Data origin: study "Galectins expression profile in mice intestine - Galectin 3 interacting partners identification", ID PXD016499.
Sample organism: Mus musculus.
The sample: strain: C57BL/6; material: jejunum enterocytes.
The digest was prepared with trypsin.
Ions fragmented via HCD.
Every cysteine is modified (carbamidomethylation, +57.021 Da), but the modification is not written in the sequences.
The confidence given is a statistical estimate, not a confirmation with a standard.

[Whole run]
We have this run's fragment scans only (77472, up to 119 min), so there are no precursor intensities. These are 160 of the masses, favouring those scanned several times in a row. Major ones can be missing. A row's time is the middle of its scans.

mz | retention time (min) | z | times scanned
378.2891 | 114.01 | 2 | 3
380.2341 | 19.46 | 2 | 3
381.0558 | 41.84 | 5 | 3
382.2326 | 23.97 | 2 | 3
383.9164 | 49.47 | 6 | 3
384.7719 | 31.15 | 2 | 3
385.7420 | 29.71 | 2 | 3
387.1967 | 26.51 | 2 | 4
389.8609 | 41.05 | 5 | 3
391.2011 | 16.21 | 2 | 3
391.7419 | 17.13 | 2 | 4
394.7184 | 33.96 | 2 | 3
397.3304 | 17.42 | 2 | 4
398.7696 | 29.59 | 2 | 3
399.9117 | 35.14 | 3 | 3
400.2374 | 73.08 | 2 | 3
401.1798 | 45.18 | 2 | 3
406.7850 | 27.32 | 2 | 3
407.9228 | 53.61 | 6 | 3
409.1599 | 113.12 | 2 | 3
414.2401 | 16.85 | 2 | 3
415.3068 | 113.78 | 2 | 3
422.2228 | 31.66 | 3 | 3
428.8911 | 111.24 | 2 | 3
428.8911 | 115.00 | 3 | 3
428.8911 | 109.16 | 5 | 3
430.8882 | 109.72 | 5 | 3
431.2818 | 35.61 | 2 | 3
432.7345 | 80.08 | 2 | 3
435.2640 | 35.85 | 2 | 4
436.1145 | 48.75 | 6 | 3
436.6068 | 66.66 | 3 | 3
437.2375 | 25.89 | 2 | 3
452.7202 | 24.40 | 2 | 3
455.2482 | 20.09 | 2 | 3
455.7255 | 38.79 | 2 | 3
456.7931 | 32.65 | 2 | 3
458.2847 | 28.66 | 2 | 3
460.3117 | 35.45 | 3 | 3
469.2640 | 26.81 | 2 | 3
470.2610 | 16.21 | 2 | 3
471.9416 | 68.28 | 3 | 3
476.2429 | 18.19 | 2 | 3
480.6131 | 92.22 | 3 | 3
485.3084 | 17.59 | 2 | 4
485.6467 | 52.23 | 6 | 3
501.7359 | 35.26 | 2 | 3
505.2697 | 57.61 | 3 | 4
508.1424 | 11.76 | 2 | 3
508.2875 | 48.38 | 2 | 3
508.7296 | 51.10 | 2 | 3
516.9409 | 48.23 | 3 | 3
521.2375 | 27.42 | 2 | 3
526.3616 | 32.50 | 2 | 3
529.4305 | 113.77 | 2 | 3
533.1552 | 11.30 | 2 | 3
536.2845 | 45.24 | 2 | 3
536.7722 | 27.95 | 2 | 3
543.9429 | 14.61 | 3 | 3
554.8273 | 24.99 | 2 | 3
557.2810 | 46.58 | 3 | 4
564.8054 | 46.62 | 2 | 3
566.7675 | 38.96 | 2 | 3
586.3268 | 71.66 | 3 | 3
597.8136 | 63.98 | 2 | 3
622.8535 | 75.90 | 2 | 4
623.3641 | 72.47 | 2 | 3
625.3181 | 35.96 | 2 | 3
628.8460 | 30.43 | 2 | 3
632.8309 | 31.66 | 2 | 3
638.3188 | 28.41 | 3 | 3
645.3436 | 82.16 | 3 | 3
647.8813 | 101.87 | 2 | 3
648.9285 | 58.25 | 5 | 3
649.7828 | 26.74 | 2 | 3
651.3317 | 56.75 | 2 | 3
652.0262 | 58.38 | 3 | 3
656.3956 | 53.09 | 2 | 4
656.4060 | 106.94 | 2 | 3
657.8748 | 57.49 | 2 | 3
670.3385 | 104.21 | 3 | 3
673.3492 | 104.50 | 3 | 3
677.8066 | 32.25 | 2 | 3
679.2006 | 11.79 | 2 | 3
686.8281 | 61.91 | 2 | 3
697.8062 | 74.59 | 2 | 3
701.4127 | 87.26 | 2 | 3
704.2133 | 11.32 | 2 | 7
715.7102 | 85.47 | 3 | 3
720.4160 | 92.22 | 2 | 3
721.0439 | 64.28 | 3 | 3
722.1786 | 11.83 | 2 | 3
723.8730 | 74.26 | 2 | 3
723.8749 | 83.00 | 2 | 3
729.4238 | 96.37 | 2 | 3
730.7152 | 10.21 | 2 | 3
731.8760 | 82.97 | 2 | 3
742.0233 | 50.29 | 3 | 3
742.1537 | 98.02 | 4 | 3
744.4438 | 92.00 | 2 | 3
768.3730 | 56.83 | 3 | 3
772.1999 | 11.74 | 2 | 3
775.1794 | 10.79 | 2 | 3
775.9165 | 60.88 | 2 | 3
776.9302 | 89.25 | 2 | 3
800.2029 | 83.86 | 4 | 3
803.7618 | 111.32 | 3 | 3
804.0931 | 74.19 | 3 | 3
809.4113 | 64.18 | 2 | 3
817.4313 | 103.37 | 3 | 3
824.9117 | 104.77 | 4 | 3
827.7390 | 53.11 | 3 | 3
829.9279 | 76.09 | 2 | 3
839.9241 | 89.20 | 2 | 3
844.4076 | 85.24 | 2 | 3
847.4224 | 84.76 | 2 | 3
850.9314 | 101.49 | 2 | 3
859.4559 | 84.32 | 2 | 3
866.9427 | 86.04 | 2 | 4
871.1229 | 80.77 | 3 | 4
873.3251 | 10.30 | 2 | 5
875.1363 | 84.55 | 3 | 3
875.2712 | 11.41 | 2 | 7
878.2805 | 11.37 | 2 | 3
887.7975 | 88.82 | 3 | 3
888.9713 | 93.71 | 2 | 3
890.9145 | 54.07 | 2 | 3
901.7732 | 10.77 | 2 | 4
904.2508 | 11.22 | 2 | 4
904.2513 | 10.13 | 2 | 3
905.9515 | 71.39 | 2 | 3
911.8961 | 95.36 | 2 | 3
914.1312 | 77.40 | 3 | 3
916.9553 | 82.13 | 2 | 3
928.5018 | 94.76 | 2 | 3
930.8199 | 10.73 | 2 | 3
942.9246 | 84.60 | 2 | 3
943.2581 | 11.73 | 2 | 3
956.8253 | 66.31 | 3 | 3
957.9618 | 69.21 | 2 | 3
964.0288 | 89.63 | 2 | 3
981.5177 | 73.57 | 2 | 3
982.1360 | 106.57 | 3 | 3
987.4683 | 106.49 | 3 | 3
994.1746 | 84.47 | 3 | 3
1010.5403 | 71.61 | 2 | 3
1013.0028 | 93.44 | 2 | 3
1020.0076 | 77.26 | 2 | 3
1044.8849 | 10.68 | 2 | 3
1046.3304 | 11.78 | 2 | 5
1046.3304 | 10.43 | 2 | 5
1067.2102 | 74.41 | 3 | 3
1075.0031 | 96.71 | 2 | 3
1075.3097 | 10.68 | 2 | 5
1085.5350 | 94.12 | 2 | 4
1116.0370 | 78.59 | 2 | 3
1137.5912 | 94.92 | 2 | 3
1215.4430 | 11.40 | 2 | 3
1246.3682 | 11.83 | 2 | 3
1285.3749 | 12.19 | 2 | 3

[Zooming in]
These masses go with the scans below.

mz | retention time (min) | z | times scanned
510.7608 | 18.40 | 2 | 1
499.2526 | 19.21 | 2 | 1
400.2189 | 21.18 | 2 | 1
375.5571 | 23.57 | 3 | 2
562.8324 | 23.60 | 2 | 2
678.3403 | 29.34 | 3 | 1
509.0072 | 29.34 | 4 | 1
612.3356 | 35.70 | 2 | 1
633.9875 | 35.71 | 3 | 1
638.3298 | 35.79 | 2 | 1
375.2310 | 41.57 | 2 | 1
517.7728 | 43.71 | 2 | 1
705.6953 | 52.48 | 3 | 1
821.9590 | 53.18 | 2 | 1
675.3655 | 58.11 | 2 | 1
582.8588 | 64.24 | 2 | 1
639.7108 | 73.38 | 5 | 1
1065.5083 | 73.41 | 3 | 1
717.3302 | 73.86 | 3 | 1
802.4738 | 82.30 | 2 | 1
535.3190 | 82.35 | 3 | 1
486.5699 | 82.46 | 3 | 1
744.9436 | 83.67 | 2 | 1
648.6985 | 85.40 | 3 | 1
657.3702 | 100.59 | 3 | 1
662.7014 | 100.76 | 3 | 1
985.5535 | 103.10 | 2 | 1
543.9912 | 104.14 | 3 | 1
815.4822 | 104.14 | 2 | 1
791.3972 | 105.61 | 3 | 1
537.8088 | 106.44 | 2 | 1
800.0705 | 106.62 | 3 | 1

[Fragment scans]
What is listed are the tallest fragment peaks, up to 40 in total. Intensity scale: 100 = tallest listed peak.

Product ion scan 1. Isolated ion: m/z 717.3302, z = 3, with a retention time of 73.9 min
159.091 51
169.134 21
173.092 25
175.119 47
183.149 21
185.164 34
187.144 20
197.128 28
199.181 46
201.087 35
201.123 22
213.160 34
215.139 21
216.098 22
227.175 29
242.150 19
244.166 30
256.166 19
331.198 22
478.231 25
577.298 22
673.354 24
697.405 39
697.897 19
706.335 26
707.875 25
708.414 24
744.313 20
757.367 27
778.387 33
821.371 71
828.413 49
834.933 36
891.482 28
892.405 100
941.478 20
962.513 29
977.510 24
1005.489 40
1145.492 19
Likeliest peptide: AELGNSGDWSQIADEVM(+15.99)SPK
Posterior probability: 99%
Peak identities:
mz,ion
892.405,y_8+
821.371,y_7+
159.091,imm W
828.413,y_8-CH4SO+
1005.489,y_9+
201.087,b_2+
244.166,y_2+
757.367,y_7-CH4SO+
706.335,y_6+
173.092,a_2+
478.231,y_4+
331.198,y_3+
577.298,y_5+
744.313,b_8+
1145.492,b_11+

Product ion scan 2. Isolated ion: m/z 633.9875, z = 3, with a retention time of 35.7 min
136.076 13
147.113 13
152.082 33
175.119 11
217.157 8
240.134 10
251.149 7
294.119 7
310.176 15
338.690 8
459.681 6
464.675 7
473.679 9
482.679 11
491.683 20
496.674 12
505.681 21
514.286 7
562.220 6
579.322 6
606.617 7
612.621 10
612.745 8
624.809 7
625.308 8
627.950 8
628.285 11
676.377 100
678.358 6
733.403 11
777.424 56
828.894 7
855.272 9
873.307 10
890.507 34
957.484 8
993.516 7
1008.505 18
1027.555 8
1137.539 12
Likeliest peptide: RLTFCHQGSAGVLDNPK
Posterior probability: 60%
Peak identities:
mz,ion
147.113,y_1+
957.484,y_10+
828.894,b_15++
251.149,b_4-NH3++

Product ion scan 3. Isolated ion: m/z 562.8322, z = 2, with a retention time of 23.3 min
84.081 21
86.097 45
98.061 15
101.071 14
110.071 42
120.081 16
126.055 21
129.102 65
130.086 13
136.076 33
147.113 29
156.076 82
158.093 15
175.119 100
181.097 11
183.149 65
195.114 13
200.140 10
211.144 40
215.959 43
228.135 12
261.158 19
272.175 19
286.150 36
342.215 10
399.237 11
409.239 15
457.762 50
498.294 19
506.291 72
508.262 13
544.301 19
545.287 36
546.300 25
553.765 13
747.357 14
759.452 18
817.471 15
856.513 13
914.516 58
Likeliest peptide: IPPPLVHSKH
Posterior probability: 99%
Peak identities:
mz,ion
156.076,y_1+
506.291,y_9++
183.149,a_2+
914.516,y_8+
457.762,y_8++
86.097,imm L/I
110.071,imm H
211.144,b_2+
84.081,imm K-NH3
409.239,y_7++
817.471,y_7+
508.262,y_4+
195.114,int PP

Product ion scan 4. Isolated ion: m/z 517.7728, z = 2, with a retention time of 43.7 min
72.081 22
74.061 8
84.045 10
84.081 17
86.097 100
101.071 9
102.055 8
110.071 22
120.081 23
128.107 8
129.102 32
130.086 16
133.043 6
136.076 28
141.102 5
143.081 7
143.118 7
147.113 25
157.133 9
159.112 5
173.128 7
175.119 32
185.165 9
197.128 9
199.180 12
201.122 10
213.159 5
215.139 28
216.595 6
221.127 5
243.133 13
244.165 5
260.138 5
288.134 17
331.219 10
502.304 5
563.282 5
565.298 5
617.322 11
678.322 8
Likeliest peptide: (+26.02)-FNISTDRR
Posterior probability: 20%
Other possibilities: ELLGNCLSK isolated at M+1 (confidence 5%)
Different peptides fit this precursor.
Peak identities under the best match:
mz,ion
86.097,imm L/I
175.119,y_1+
120.081,imm F
288.134,b_2+
331.219,y_2+
74.061,imm T
260.138,a_2+

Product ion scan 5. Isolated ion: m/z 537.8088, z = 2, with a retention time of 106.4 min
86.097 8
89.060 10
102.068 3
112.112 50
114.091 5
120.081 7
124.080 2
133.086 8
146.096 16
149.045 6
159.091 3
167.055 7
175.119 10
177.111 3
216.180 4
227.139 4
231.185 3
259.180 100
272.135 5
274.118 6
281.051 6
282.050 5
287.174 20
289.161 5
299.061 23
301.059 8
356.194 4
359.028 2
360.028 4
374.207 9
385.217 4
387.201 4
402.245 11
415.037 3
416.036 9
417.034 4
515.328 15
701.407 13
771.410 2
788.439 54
Likeliest peptide: (+26.02)-FLSWILNR
Posterior probability: 80%
Peak identities:
mz,ion
259.180,a_2+
788.439,y_6+
287.174,b_2+
146.096,a_1+
515.328,y_4+
701.407,y_5+
402.245,y_3+
175.119,y_1+
374.207,b_3+
86.097,imm L/I
120.081,imm F
274.118,int SW
289.161,y_2+
272.135,y_2-NH3+
387.201,int LSW
385.217,y_3-NH3+
356.194,b_3-H2O+
159.091,imm W
771.410,y_6-NH3+

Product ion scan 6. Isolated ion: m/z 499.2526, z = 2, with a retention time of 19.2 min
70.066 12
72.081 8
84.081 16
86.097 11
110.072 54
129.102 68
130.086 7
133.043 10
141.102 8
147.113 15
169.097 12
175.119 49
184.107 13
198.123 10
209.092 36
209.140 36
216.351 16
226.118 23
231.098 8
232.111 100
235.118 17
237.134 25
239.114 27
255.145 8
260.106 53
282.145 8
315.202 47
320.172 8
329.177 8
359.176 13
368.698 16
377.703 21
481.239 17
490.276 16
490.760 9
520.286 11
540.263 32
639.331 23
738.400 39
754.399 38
Likeliest peptide: CVVVGNGHR
Posterior probability: 99%
Peak identities:
mz,ion
232.111,a_2+
110.072,imm H
260.106,b_2+
175.119,y_1+
738.400,y_7+
540.263,y_5+
639.331,y_6+
359.176,b_3+
133.043,a_1+
320.172,y_6++
72.081,imm V

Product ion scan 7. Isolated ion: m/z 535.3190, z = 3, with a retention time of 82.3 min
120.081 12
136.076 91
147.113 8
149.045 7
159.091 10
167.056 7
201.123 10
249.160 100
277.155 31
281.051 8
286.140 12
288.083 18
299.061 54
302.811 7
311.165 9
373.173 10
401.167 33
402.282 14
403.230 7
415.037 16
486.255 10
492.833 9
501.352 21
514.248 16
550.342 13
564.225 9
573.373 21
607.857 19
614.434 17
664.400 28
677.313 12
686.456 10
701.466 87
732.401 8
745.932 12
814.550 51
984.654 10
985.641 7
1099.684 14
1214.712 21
Likeliest peptide: IYIDDGLISLVVRK
Posterior probability: 99%
Peak identities:
mz,ion
249.160,a_2+
136.076,imm Y
701.466,y_6+
814.550,y_7+
401.167,int IDDG
277.155,b_2+
664.400,y_12++
1214.712,y_11+
501.352,y_4+
607.857,y_11++
288.083,int DDG
614.434,y_5+
402.282,y_3+
1099.684,y_10+
550.342,y_10++
286.140,int DGL
745.932,y_13++
677.313,b_6+
201.123,int IS
984.654,y_9+
492.833,y_9++
147.113,y_1+

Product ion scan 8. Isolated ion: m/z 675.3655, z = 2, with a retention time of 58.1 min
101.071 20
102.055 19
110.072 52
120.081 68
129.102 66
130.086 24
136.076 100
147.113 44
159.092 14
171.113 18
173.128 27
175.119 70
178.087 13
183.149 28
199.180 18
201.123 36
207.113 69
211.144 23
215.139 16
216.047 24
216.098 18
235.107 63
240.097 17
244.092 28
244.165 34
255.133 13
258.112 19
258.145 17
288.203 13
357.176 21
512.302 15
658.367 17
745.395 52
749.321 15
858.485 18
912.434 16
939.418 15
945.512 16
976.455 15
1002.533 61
Likeliest peptide: SFLGSISQQNIR
Posterior probability: 99%
Peak identities:
mz,ion
175.119,y_1+
207.113,a_2+
120.081,imm F
235.107,b_2+
1002.533,y_9+
745.395,y_6+
101.071,imm Q
858.485,y_7+
658.367,y_5+
258.145,int LGS
945.512,y_8+
288.203,y_2+

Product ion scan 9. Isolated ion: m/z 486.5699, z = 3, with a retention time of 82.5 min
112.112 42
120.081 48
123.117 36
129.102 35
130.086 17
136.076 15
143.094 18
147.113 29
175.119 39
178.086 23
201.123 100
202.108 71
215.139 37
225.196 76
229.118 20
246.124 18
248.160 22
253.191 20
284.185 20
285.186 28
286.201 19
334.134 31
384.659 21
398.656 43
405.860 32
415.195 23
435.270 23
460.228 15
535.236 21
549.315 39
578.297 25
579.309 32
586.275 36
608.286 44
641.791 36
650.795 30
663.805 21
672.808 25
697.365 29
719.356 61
Likeliest peptide: LEGLTDEINFLR with a calcium ion in place of two protons (+37.947 Da) (unlocalised)
Posterior probability: 40%
Peak identities:
mz,ion
120.081,imm F
608.286,y_10++
175.119,y_1+
549.315,y_4+
215.139,a_2+
405.860,y_10+++
672.808,y_11++
435.270,y_3+
663.805,y_11-H2O++

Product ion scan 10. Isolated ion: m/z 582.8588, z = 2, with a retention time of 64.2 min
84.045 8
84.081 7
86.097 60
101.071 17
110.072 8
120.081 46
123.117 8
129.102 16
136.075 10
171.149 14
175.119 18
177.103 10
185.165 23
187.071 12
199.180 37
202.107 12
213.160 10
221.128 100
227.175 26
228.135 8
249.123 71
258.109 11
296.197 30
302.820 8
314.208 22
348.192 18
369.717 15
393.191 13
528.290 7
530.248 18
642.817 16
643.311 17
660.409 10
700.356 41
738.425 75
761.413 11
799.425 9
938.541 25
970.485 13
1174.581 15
Likeliest peptide: LLSLPIQQPR
Posterior probability: 99%
Peak identities:
mz,ion
738.425,y_6+
86.097,imm L/I
199.180,a_2+
296.197,b_3-H2O+
227.175,b_2+
938.541,y_8+
314.208,b_3+
175.119,y_1+
101.071,imm Q
369.717,y_6++
84.045,imm Q-NH3
528.290,y_4+

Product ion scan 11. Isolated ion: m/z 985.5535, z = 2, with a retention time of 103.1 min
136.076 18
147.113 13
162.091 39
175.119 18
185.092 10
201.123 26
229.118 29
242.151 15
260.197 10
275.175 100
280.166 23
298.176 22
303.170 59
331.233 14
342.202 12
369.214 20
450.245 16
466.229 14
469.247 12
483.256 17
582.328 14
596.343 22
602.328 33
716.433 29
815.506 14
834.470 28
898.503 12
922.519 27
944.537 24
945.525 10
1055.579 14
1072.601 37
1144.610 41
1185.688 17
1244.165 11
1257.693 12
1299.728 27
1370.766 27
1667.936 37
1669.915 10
Likeliest peptide: (+26.02)-LYPSLANIQEVSANIAIK
Posterior probability: 80%
Peak identities:
mz,ion
275.175,a_2+
303.170,b_2+
1667.936,y_16+
1072.601,y_10+
229.118,int EV
716.433,y_7+
834.470,y_16++
1370.766,y_13+
1299.728,y_12+
201.123,int SL
944.537,y_9+
280.166,int PSL-H2O
596.343,int PSLANI
298.176,int PSL
369.214,int PSLA
136.076,imm Y
1185.688,y_11+
483.256,int PSLAN
242.151,int IQ
331.233,y_3+
1055.579,y_10-NH3+
815.506,y_8+
582.328,b_5-H2O+
147.113,y_1+
469.247,b_4-H2O+
898.503,b_8+
185.092,int PS
260.197,y_2+

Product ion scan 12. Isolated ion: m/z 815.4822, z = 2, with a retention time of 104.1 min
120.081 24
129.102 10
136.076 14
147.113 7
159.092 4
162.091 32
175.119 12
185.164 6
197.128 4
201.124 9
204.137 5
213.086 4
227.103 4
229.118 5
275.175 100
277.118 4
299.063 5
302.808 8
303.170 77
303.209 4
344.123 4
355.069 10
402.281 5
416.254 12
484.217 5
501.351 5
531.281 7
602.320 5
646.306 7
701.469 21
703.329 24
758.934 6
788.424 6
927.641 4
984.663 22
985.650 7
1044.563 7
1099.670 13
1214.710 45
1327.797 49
Compared with scan 7, the neutral mass is about 26.01 Da heavier. The peaks in common include scan 7's y_1+, y_3+, y_4+, y_6+, y_9+, y_10+ and y_11+. Shifted by that mass: that scan's b_2+ to 303.170, b_6+ to 703.329.
Likeliest peptide: (+26.02)-IYIDDGLISLVVRK
Posterior probability: 75%
Peak identities:
mz,ion
275.175,a_2+
303.170,b_2+
1327.797,y_12+
1214.710,y_11+
703.329,b_6+
984.663,y_9+
701.469,y_6+
136.076,imm Y
1099.670,y_10+
416.254,b_3+
129.102,y_1-H2O+
201.124,int IS
147.113,y_1+
646.306,b_5+
531.281,b_4+
229.118,int ID
402.281,y_3+
501.351,y_4+
927.641,y_8+
303.209,y_2+

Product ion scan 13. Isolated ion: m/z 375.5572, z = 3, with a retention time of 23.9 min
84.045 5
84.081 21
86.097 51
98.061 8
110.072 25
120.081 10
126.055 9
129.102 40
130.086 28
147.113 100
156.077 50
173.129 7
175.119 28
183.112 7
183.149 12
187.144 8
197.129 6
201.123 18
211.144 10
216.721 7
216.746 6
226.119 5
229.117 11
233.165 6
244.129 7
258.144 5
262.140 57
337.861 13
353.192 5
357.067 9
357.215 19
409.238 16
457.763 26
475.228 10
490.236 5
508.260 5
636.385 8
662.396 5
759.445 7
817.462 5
Same neutral mass as scan 3, in a different charge state. Recurring here: that scan's b_2+, y_1+, y_4+, y_7+, y_7++ and y_8++.
Likeliest peptide: IPPPLVHSKH
Posterior probability: 90%
Peak identities:
mz,ion
86.097,imm L/I
156.077,y_1+
457.763,y_8++
110.072,imm H
84.081,imm K-NH3
409.238,y_7++
337.861,y_9+++
183.149,a_2+
211.144,b_2+
817.462,y_7+
662.396,int PLVHSK
353.192,y_3-H2O+
508.260,y_4+

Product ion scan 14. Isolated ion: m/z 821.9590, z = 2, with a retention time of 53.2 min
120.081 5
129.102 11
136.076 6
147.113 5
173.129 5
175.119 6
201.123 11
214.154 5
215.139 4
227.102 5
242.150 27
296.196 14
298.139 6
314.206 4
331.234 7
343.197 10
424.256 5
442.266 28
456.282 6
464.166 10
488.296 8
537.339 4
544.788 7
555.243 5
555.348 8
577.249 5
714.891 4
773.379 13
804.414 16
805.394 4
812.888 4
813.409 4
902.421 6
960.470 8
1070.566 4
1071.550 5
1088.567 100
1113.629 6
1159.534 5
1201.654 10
Likeliest peptide: VTLQIPTSSLDANRK
Posterior probability: 90%
Peak identities:
mz,ion
1088.567,y_10+
442.266,b_4+
242.150,int LQ
296.196,b_3-H2O+
201.123,b_2+
129.102,y_1-H2O+
343.197,int TLQ
1201.654,y_11+
488.296,y_4+
555.348,b_5+
544.788,y_10++
456.282,int TLQI
424.256,b_4-H2O+
147.113,y_1+
1071.550,y_10-NH3+
173.129,a_2+
214.154,int LQ-CO
314.206,b_3+
1070.566,y_10-H2O+
537.339,b_5-H2O+
215.139,int TL

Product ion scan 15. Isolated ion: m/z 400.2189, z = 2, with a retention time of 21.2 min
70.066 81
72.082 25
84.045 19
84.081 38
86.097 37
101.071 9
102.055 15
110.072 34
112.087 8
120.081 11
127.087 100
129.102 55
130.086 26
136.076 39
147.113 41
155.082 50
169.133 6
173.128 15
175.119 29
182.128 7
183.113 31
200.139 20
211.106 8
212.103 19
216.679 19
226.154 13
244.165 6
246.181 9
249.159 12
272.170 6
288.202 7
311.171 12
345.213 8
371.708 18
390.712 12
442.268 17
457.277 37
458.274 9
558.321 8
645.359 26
Likeliest peptide: GPSTPNVK
Posterior probability: 99%
Peak identities:
mz,ion
127.087,a_2+
70.066,imm P
129.102,y_1-H2O+
155.082,b_2+
147.113,y_1+
84.081,imm K-NH3
457.277,y_4+
645.359,y_6+
130.086,y_1-NH3+
72.082,imm V
212.103,int PN
371.708,y_7++
311.171,int PNV
246.181,y_2+
558.321,y_5+

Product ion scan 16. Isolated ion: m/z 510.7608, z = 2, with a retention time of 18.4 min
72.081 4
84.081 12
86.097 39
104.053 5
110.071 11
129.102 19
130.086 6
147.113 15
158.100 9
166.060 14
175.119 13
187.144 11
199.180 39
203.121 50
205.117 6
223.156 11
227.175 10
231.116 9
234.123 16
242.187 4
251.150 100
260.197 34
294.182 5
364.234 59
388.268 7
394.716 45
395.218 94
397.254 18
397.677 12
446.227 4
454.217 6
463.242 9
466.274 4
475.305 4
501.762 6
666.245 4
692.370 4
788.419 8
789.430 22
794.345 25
Likeliest peptide: IISEDCRK
Posterior probability: 95%
Peak identities:
mz,ion
199.180,a_2+
86.097,imm L/I
794.345,y_6+
129.102,y_1-H2O+
147.113,y_1+
84.081,imm K-NH3
397.677,y_6++
227.175,b_2+
463.242,y_3+
454.217,y_7++
130.086,y_1-NH3+

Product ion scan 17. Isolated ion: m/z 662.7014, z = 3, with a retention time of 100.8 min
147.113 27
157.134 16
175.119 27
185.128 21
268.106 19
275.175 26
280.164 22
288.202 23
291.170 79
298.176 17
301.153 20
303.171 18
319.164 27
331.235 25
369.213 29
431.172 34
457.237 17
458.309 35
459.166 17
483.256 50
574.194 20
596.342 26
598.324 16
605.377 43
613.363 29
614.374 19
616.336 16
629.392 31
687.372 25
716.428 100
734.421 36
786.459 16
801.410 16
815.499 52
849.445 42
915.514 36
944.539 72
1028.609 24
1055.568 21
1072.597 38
Likeliest peptide: (+42.01)-LYPSLANIQEVSANIAIK
Posterior probability: 85%
Peak identities:
mz,ion
716.428,y_7+
291.170,a_2+
944.539,y_9+
815.499,y_8+
483.256,int PSLAN
1072.597,y_10+
629.392,y_6+
369.213,int PSLA
319.164,b_2+
147.113,y_1+
596.342,int PSLANI
687.372,b_6+
331.235,y_3+
280.164,int PSL-H2O
185.128,int LA
1055.568,y_10-NH3+
301.153,b_2-H2O+
298.176,int PSL
801.410,b_7+
157.134,int LA-CO
616.336,b_5+
598.324,b_5-H2O+

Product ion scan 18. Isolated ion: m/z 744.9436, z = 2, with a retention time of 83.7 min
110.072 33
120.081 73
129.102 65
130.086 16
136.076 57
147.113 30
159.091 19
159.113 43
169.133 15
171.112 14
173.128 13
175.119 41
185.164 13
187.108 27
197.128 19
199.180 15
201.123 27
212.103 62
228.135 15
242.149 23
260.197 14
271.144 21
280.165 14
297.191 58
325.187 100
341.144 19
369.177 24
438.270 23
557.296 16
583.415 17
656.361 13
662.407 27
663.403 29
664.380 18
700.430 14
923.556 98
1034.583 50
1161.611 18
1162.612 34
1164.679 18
Likeliest peptide: (+26.02)-QGLLQPENPLLLK
Posterior probability: 90%
Peak identities:
mz,ion
325.187,b_3+
923.556,y_8+
129.102,y_1-H2O+
212.103,b_2+
297.191,a_3+
1034.583,y_9-NH3+
147.113,y_1+
438.270,b_4+
341.144,int PEN
583.415,y_5+
130.086,y_1-NH3+
260.197,y_2+

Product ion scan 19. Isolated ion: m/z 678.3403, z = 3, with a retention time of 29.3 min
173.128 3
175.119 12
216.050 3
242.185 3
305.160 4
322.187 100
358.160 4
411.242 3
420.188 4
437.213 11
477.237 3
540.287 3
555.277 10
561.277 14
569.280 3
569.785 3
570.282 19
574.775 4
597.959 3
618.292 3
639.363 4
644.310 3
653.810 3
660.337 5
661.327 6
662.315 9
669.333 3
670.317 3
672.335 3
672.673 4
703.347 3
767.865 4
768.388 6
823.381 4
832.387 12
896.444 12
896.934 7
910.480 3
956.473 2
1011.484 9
Likeliest peptide: GALKEEVASHDQEVEHVR
Posterior probability: 99%
Peak identities:
mz,ion
175.119,y_1+
832.387,y_14++
1011.484,y_8+
672.673,precursor-H2O+++ isotope
767.865,y_13++
574.775,y_9++
823.381,y_14-H2O++
358.160,int EEV
639.363,y_5+
703.347,y_12++
597.959,y_15+++
540.287,y_4+
411.242,y_3+
618.292,y_10++
672.335,precursor-H2O+++
653.810,y_11++
569.785,b_11++ isotope
569.280,b_11++

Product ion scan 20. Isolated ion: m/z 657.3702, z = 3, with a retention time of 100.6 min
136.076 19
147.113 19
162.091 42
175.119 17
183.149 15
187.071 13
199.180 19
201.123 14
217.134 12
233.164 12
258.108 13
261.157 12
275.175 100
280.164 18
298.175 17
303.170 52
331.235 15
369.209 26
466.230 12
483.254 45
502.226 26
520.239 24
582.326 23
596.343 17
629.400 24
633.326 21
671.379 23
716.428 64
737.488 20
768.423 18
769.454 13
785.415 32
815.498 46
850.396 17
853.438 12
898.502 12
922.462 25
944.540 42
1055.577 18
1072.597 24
Compared with scan 17, this peptide measures about 15.99 Da lighter. The peaks in common include that scan's y_1+, y_3+, y_6+, y_7+, y_8+, y_9+ and y_10+. Shifted by that mass: scan 17's b_2+ to 303.170, b_6+ to 671.379, b_7+ to 785.415.
Likeliest peptide: (+26.02)-LYPSLANIQEVSANIAIK
Posterior probability: 85%
Peak identities:
mz,ion
275.175,a_2+
716.428,y_7+
303.170,b_2+
815.498,y_8+
483.254,int PSLAN
944.540,y_9+
785.415,b_7+
629.400,y_6+
1072.597,y_10+
671.379,b_6+
582.326,b_5-H2O+
147.113,y_1+
136.076,imm Y
280.164,int PSL-H2O
1055.577,y_10-NH3+
298.175,int PSL
596.343,int PSLANI
331.235,y_3+
201.123,int SL
258.108,int QE
898.502,b_8+

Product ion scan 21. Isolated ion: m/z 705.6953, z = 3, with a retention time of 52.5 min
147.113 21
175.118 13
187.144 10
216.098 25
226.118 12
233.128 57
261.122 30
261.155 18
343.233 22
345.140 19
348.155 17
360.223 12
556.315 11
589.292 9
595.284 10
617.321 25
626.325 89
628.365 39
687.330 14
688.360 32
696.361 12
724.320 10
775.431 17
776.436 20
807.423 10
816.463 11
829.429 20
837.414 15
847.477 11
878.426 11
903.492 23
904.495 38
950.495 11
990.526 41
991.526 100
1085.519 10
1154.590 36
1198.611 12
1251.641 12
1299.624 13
Likeliest peptide: SQELHELYEGLKVNDVNK
Posterior probability: 99%
Peak identities:
mz,ion
688.360,y_6+
216.098,b_2+
147.113,y_1+
829.429,y_14++
345.140,b_3+
261.155,y_2+
837.414,b_7+
1299.624,b_11+
360.223,y_3+
816.463,y_7+
950.495,y_16++
878.426,b_15++
724.320,b_6+
595.284,b_5+
589.292,y_5+
Looks chimeric with: ASPYSGAFPSTPVK, charge 2, m/z 704.86; its peaks: y_3+ 343.233, y_6+ 628.365, y_7+ 775.431, y_9+ 903.492, y_10+ 990.526

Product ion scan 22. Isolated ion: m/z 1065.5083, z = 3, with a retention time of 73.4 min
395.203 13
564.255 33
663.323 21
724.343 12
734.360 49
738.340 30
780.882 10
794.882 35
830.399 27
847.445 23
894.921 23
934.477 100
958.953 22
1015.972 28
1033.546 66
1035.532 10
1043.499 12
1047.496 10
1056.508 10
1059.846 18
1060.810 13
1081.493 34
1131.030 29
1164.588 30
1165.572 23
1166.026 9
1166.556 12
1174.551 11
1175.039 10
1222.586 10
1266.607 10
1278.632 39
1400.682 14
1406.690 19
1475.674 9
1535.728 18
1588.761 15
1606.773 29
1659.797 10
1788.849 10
Likeliest peptide: KEHPDRFIECYIAEQNMVSIAVGCATR
Posterior probability: 99%
Peak identities:
mz,ion
934.477,y_9+
1033.546,y_10+
734.360,y_7+
1278.632,y_12+
794.882,b_12++
1081.493,b_17++
564.255,y_5+
738.340,b_11++
1164.588,y_11+
1606.773,y_15+
1131.030,b_18++
1015.972,b_16++
830.399,b_13++
847.445,y_8+
894.921,b_14++
958.953,b_15++
663.323,y_6+
1406.690,y_13+
1059.846,precursor-NH3+++
1535.728,y_14+
1588.761,b_12+
395.203,b_3+
1174.551,b_19++
1266.607,b_21++
1659.797,b_13+
1788.849,b_14+
1475.674,b_11+
1166.026,b_19-NH3++

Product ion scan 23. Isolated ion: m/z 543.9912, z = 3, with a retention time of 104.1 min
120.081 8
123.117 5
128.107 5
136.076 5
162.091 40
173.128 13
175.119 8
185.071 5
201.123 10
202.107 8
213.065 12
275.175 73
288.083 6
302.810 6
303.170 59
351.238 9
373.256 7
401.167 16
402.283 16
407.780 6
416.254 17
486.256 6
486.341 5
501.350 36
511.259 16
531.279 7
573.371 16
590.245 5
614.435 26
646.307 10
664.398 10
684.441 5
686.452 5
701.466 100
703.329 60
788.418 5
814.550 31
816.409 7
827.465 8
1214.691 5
Compared with scan 7, the neutral mass is about 26.02 Da heavier. Shared peaks include that scan's y_3+, y_4+, y_5+, y_6+, y_7+ and y_12++. Moved by the same mass: scan 7's b_2+ to 303.170, b_6+ to 703.329.
Likeliest peptide: (+26.02)-IYIDDGLISLVVRK
Posterior probability: 90%
Peak identities:
mz,ion
701.466,y_6+
275.175,a_2+
703.329,b_6+
303.170,b_2+
501.350,y_4+
814.550,y_7+
614.435,y_5+
416.254,b_3+
401.167,int IDDG
402.283,y_3+
173.128,int IS-CO
201.123,int IS
664.398,y_12++
646.307,b_5+
351.238,y_6++
816.409,b_7+
531.279,b_4+
288.083,int DDG
407.780,y_7++
136.076,imm Y
788.418,a_7+
684.441,y_6-NH3+

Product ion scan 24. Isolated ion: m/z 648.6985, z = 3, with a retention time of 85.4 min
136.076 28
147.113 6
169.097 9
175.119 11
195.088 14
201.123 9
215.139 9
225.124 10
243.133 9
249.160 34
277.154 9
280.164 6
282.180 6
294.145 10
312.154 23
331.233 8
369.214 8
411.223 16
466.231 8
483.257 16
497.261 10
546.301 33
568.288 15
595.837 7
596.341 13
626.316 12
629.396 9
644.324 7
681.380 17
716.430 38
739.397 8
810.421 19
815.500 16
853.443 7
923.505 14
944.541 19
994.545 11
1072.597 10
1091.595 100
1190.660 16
Against scan 20, the neutral mass is about 26.02 Da lighter. Recurring here: that scan's y_1+, y_3+, y_6+, y_7+, y_8+, y_9+ and y_10+. Moved by the same mass: scan 20's b_2+ to 277.154.
Likeliest peptide: LYPSLANIQEVSANIAIK
Posterior probability: 90%
Peak identities:
mz,ion
716.430,y_7+
249.160,a_2+
136.076,imm Y
944.541,y_9+
483.257,int PSLAN
815.500,y_8+
596.341,int PSLANI
1072.597,y_10+
277.154,b_2+
629.396,y_6+
331.233,y_3+
369.214,int PSLA
147.113,y_1+

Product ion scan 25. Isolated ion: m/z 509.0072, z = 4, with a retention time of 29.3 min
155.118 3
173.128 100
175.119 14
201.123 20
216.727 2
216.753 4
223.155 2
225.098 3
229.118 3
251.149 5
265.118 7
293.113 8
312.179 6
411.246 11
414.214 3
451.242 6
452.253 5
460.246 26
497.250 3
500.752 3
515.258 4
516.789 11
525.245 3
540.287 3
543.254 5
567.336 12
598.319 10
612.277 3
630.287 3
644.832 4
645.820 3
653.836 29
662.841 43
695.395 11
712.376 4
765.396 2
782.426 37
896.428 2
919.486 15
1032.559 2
Same neutral mass as scan 19, at another charge and at about the same time. Recurring here: that scan's y_1+, y_3+ and y_4+.
Likeliest peptide: GALKEEVASHDQEVEHVR
Posterior probability: 60%
Peak identities:
mz,ion
175.119,y_1+
411.246,y_3+
497.250,y_8-H2O++
540.287,y_4+
896.428,y_15++
Looks chimeric with: TVEYLHSQGVVHR, charge 3, m/z 508.94; its peaks: b_2+ 201.123, y_2+ 312.179, y_5+ 567.336, y_6+ 695.395, y_7+ 782.426, y_8+ 919.486

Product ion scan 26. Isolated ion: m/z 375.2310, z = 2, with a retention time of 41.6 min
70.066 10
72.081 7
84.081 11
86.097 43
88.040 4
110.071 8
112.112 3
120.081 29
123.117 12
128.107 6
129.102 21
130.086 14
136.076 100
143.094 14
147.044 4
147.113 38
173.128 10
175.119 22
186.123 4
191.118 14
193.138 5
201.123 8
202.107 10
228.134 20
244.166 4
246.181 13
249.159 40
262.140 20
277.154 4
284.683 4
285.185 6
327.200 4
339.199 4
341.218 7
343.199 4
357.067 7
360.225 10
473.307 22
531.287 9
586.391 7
Likeliest peptide: no confident match

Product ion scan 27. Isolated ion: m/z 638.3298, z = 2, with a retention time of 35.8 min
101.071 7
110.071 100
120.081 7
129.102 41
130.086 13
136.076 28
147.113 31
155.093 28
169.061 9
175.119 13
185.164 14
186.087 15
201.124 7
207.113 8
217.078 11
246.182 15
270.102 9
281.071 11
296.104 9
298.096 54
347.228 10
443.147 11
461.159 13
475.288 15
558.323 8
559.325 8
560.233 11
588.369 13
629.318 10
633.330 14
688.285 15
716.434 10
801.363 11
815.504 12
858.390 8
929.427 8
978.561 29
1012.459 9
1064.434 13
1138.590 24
Likeliest peptide: HCYVQLGATVK
Posterior probability: 99%
Peak identities:
mz,ion
110.071,imm H
298.096,b_2+
129.102,y_1-H2O+
147.113,y_1+
978.561,y_9+
136.076,imm Y
1138.590,y_10+
688.285,b_5+
475.288,y_5+
246.182,y_2+
130.086,y_1-NH3+
588.369,y_6+
461.159,b_3+
815.504,y_8+
560.233,b_4+
801.363,b_6+
443.147,b_3-H2O+
716.434,y_7+
347.228,y_3+
629.318,precursor-H2O++
1012.459,b_9-H2O+
270.102,a_2+
929.427,b_8+
858.390,b_7+
101.071,imm Q
201.124,int TV

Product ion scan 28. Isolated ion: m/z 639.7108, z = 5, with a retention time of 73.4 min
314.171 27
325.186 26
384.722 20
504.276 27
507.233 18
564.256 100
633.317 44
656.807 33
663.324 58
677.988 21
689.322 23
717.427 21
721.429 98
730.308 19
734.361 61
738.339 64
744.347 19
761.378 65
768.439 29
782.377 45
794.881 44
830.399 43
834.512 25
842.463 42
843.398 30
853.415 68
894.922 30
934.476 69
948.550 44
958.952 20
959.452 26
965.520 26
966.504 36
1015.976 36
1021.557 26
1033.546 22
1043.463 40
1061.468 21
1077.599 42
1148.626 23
The same neutral mass as scan 22, in a different charge state and at about the same time. The peaks in common include that scan's b_14++, b_15++, b_16++, y_5+, y_6+, y_7+, y_9+ and y_10+.
Likeliest peptide: KEHPDRFIECYIAEQNMVSIAVGCATR
Posterior probability: 99%
Peak identities:
mz,ion
564.256,y_5+
934.476,y_9+
738.339,b_11++
734.361,y_7+
663.324,y_6+
794.881,b_12++
830.399,b_13++
1015.976,b_16++
656.807,b_10++
894.922,b_14++
314.171,int IAE
959.452,b_15++ isotope
1033.546,y_10+
958.952,b_15++
507.233,y_4+
Looks chimeric with: MAENLGFLGSLK, charge 2, m/z 640.34; its peaks: y_7+ 721.429, y_8+ 834.512, y_9+ 948.550, y_10+ 1077.599, y_11+ 1148.626

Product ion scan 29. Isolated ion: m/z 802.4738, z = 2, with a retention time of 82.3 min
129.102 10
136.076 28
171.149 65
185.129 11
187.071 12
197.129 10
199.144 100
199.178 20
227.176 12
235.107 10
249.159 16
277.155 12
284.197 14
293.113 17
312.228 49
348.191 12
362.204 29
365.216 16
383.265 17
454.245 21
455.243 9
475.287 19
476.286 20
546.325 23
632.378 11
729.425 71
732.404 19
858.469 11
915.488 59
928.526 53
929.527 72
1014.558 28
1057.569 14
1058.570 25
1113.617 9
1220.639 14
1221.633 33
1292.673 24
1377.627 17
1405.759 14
Likeliest peptide: IYIDDGLISLVVRK
Posterior probability: 50%
Peak identities:
mz,ion
729.425,b_13++
136.076,imm Y
249.159,a_2+
277.155,b_2+
129.102,y_1-H2O+

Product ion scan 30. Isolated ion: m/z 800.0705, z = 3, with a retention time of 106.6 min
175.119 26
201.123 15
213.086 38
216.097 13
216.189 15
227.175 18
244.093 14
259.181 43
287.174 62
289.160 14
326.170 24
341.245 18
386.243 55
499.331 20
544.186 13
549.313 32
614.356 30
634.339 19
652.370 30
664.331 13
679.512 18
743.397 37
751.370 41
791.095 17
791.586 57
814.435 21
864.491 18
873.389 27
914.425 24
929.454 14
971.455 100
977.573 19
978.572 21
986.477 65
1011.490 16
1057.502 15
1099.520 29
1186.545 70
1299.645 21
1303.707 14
Likeliest peptide: (+26.02)-FLVLDEADGLLSQGYSDFINR
Posterior probability: 90%
Peak identities:
mz,ion
971.455,y_8+
1186.545,y_10+
986.477,b_9+
287.174,b_2+
386.243,b_3+
259.181,a_2+
751.370,y_6+
743.397,b_6+
549.313,y_4+
614.356,b_5+
1099.520,y_9+
175.119,y_1+
914.425,y_7+
814.435,b_7+
1299.645,y_11+
499.331,b_4+
227.175,int LL
201.123,int LS
244.093,int ADG
289.160,y_2+
929.454,b_8+
216.097,int SQ
664.331,y_5+

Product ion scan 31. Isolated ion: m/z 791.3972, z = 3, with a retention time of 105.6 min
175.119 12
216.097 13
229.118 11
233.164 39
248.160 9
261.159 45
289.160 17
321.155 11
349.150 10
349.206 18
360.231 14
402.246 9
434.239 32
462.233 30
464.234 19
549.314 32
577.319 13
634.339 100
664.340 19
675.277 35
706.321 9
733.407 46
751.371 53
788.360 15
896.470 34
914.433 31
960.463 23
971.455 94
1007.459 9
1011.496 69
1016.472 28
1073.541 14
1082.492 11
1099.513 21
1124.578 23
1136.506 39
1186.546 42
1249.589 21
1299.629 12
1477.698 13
Compared with scan 30, this peptide measures about 26.02 Da lighter. Recurring here: scan 30's y_4+, y_5+, y_6+, y_7+, y_8+, y_9+, y_10+ and y_11+. Moved by the same mass: scan 30's b_2+ to 261.159, b_3+ to 360.231, b_9+ to 960.463.
Likeliest peptide: FLVLDEADGLLSQGYSDFINR
Posterior probability: 99%
Peak identities:
mz,ion
971.455,y_8+
751.371,y_6+
261.159,b_2+
1186.546,y_10+
233.164,a_2+
549.314,y_4+
914.433,y_7+
960.463,b_9+
1099.513,y_9+
664.340,y_5+
289.160,y_2+
1073.541,b_10+
360.231,b_3+
216.097,int SQ
1299.629,y_11+
175.119,y_1+
1082.492,y_9-NH3+
229.118,int LD
349.150,int QGY
402.246,y_3+

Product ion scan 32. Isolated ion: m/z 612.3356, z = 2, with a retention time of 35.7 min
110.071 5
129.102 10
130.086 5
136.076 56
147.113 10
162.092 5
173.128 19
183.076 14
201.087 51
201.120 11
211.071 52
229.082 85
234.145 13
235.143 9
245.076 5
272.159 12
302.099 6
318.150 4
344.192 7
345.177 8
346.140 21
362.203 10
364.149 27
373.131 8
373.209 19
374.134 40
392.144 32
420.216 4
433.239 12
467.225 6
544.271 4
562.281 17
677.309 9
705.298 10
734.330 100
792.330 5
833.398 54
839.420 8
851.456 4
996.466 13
Likeliest peptide: TVAIHTLDPEK
Posterior probability: 90%
Peak identities:
mz,ion
373.209,y_3+
173.128,a_2+
272.159,b_3+
201.120,b_2+
147.113,y_1+
129.102,y_1-H2O+
839.420,y_7+
130.086,y_1-NH3+
110.071,imm H
851.456,b_8+
420.216,y_7++

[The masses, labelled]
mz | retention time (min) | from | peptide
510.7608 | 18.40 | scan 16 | IISEDCRK
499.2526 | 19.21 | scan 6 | CVVVGNGHR
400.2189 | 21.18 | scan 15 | GPSTPNVK
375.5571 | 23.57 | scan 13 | IPPPLVHSKH
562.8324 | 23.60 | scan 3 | IPPPLVHSKH
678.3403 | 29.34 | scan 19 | GALKEEVASHDQEVEHVR
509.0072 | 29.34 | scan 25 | GALKEEVASHDQEVEHVR (uncertain)
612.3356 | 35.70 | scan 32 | TVAIHTLDPEK
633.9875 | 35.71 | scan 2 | RLTFCHQGSAGVLDNPK (uncertain)
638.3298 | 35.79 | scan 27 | HCYVQLGATVK
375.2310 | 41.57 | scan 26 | no label
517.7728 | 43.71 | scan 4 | (+26.02)-FNISTDRR (only a guess)
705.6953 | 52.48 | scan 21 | SQELHELYEGLKVNDVNK
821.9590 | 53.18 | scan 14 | VTLQIPTSSLDANRK
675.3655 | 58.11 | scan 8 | SFLGSISQQNIR
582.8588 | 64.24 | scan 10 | LLSLPIQQPR
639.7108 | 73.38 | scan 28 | KEHPDRFIECYIAEQNMVSIAVGCATR
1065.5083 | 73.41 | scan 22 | KEHPDRFIECYIAEQNMVSIAVGCATR
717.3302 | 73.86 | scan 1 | AELGNSGDWSQIADEVM(+15.99)SPK
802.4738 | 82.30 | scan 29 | IYIDDGLISLVVRK (only a guess)
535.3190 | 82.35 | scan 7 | IYIDDGLISLVVRK
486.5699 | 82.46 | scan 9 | LEGLTDEINFLR with a calcium ion in place of two protons (+37.947 Da) (unlocalised) (only a guess)
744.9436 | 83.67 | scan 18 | (+26.02)-QGLLQPENPLLLK
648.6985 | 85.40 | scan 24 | LYPSLANIQEVSANIAIK
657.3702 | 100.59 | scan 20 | (+26.02)-LYPSLANIQEVSANIAIK
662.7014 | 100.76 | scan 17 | (+42.01)-LYPSLANIQEVSANIAIK
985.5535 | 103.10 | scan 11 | (+26.02)-LYPSLANIQEVSANIAIK (uncertain)
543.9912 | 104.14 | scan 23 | (+26.02)-IYIDDGLISLVVRK
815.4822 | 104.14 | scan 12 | (+26.02)-IYIDDGLISLVVRK (uncertain)
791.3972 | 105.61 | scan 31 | FLVLDEADGLLSQGYSDFINR
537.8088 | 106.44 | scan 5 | (+26.02)-FLSWILNR (uncertain)
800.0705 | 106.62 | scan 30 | (+26.02)-FLVLDEADGLLSQGYSDFINR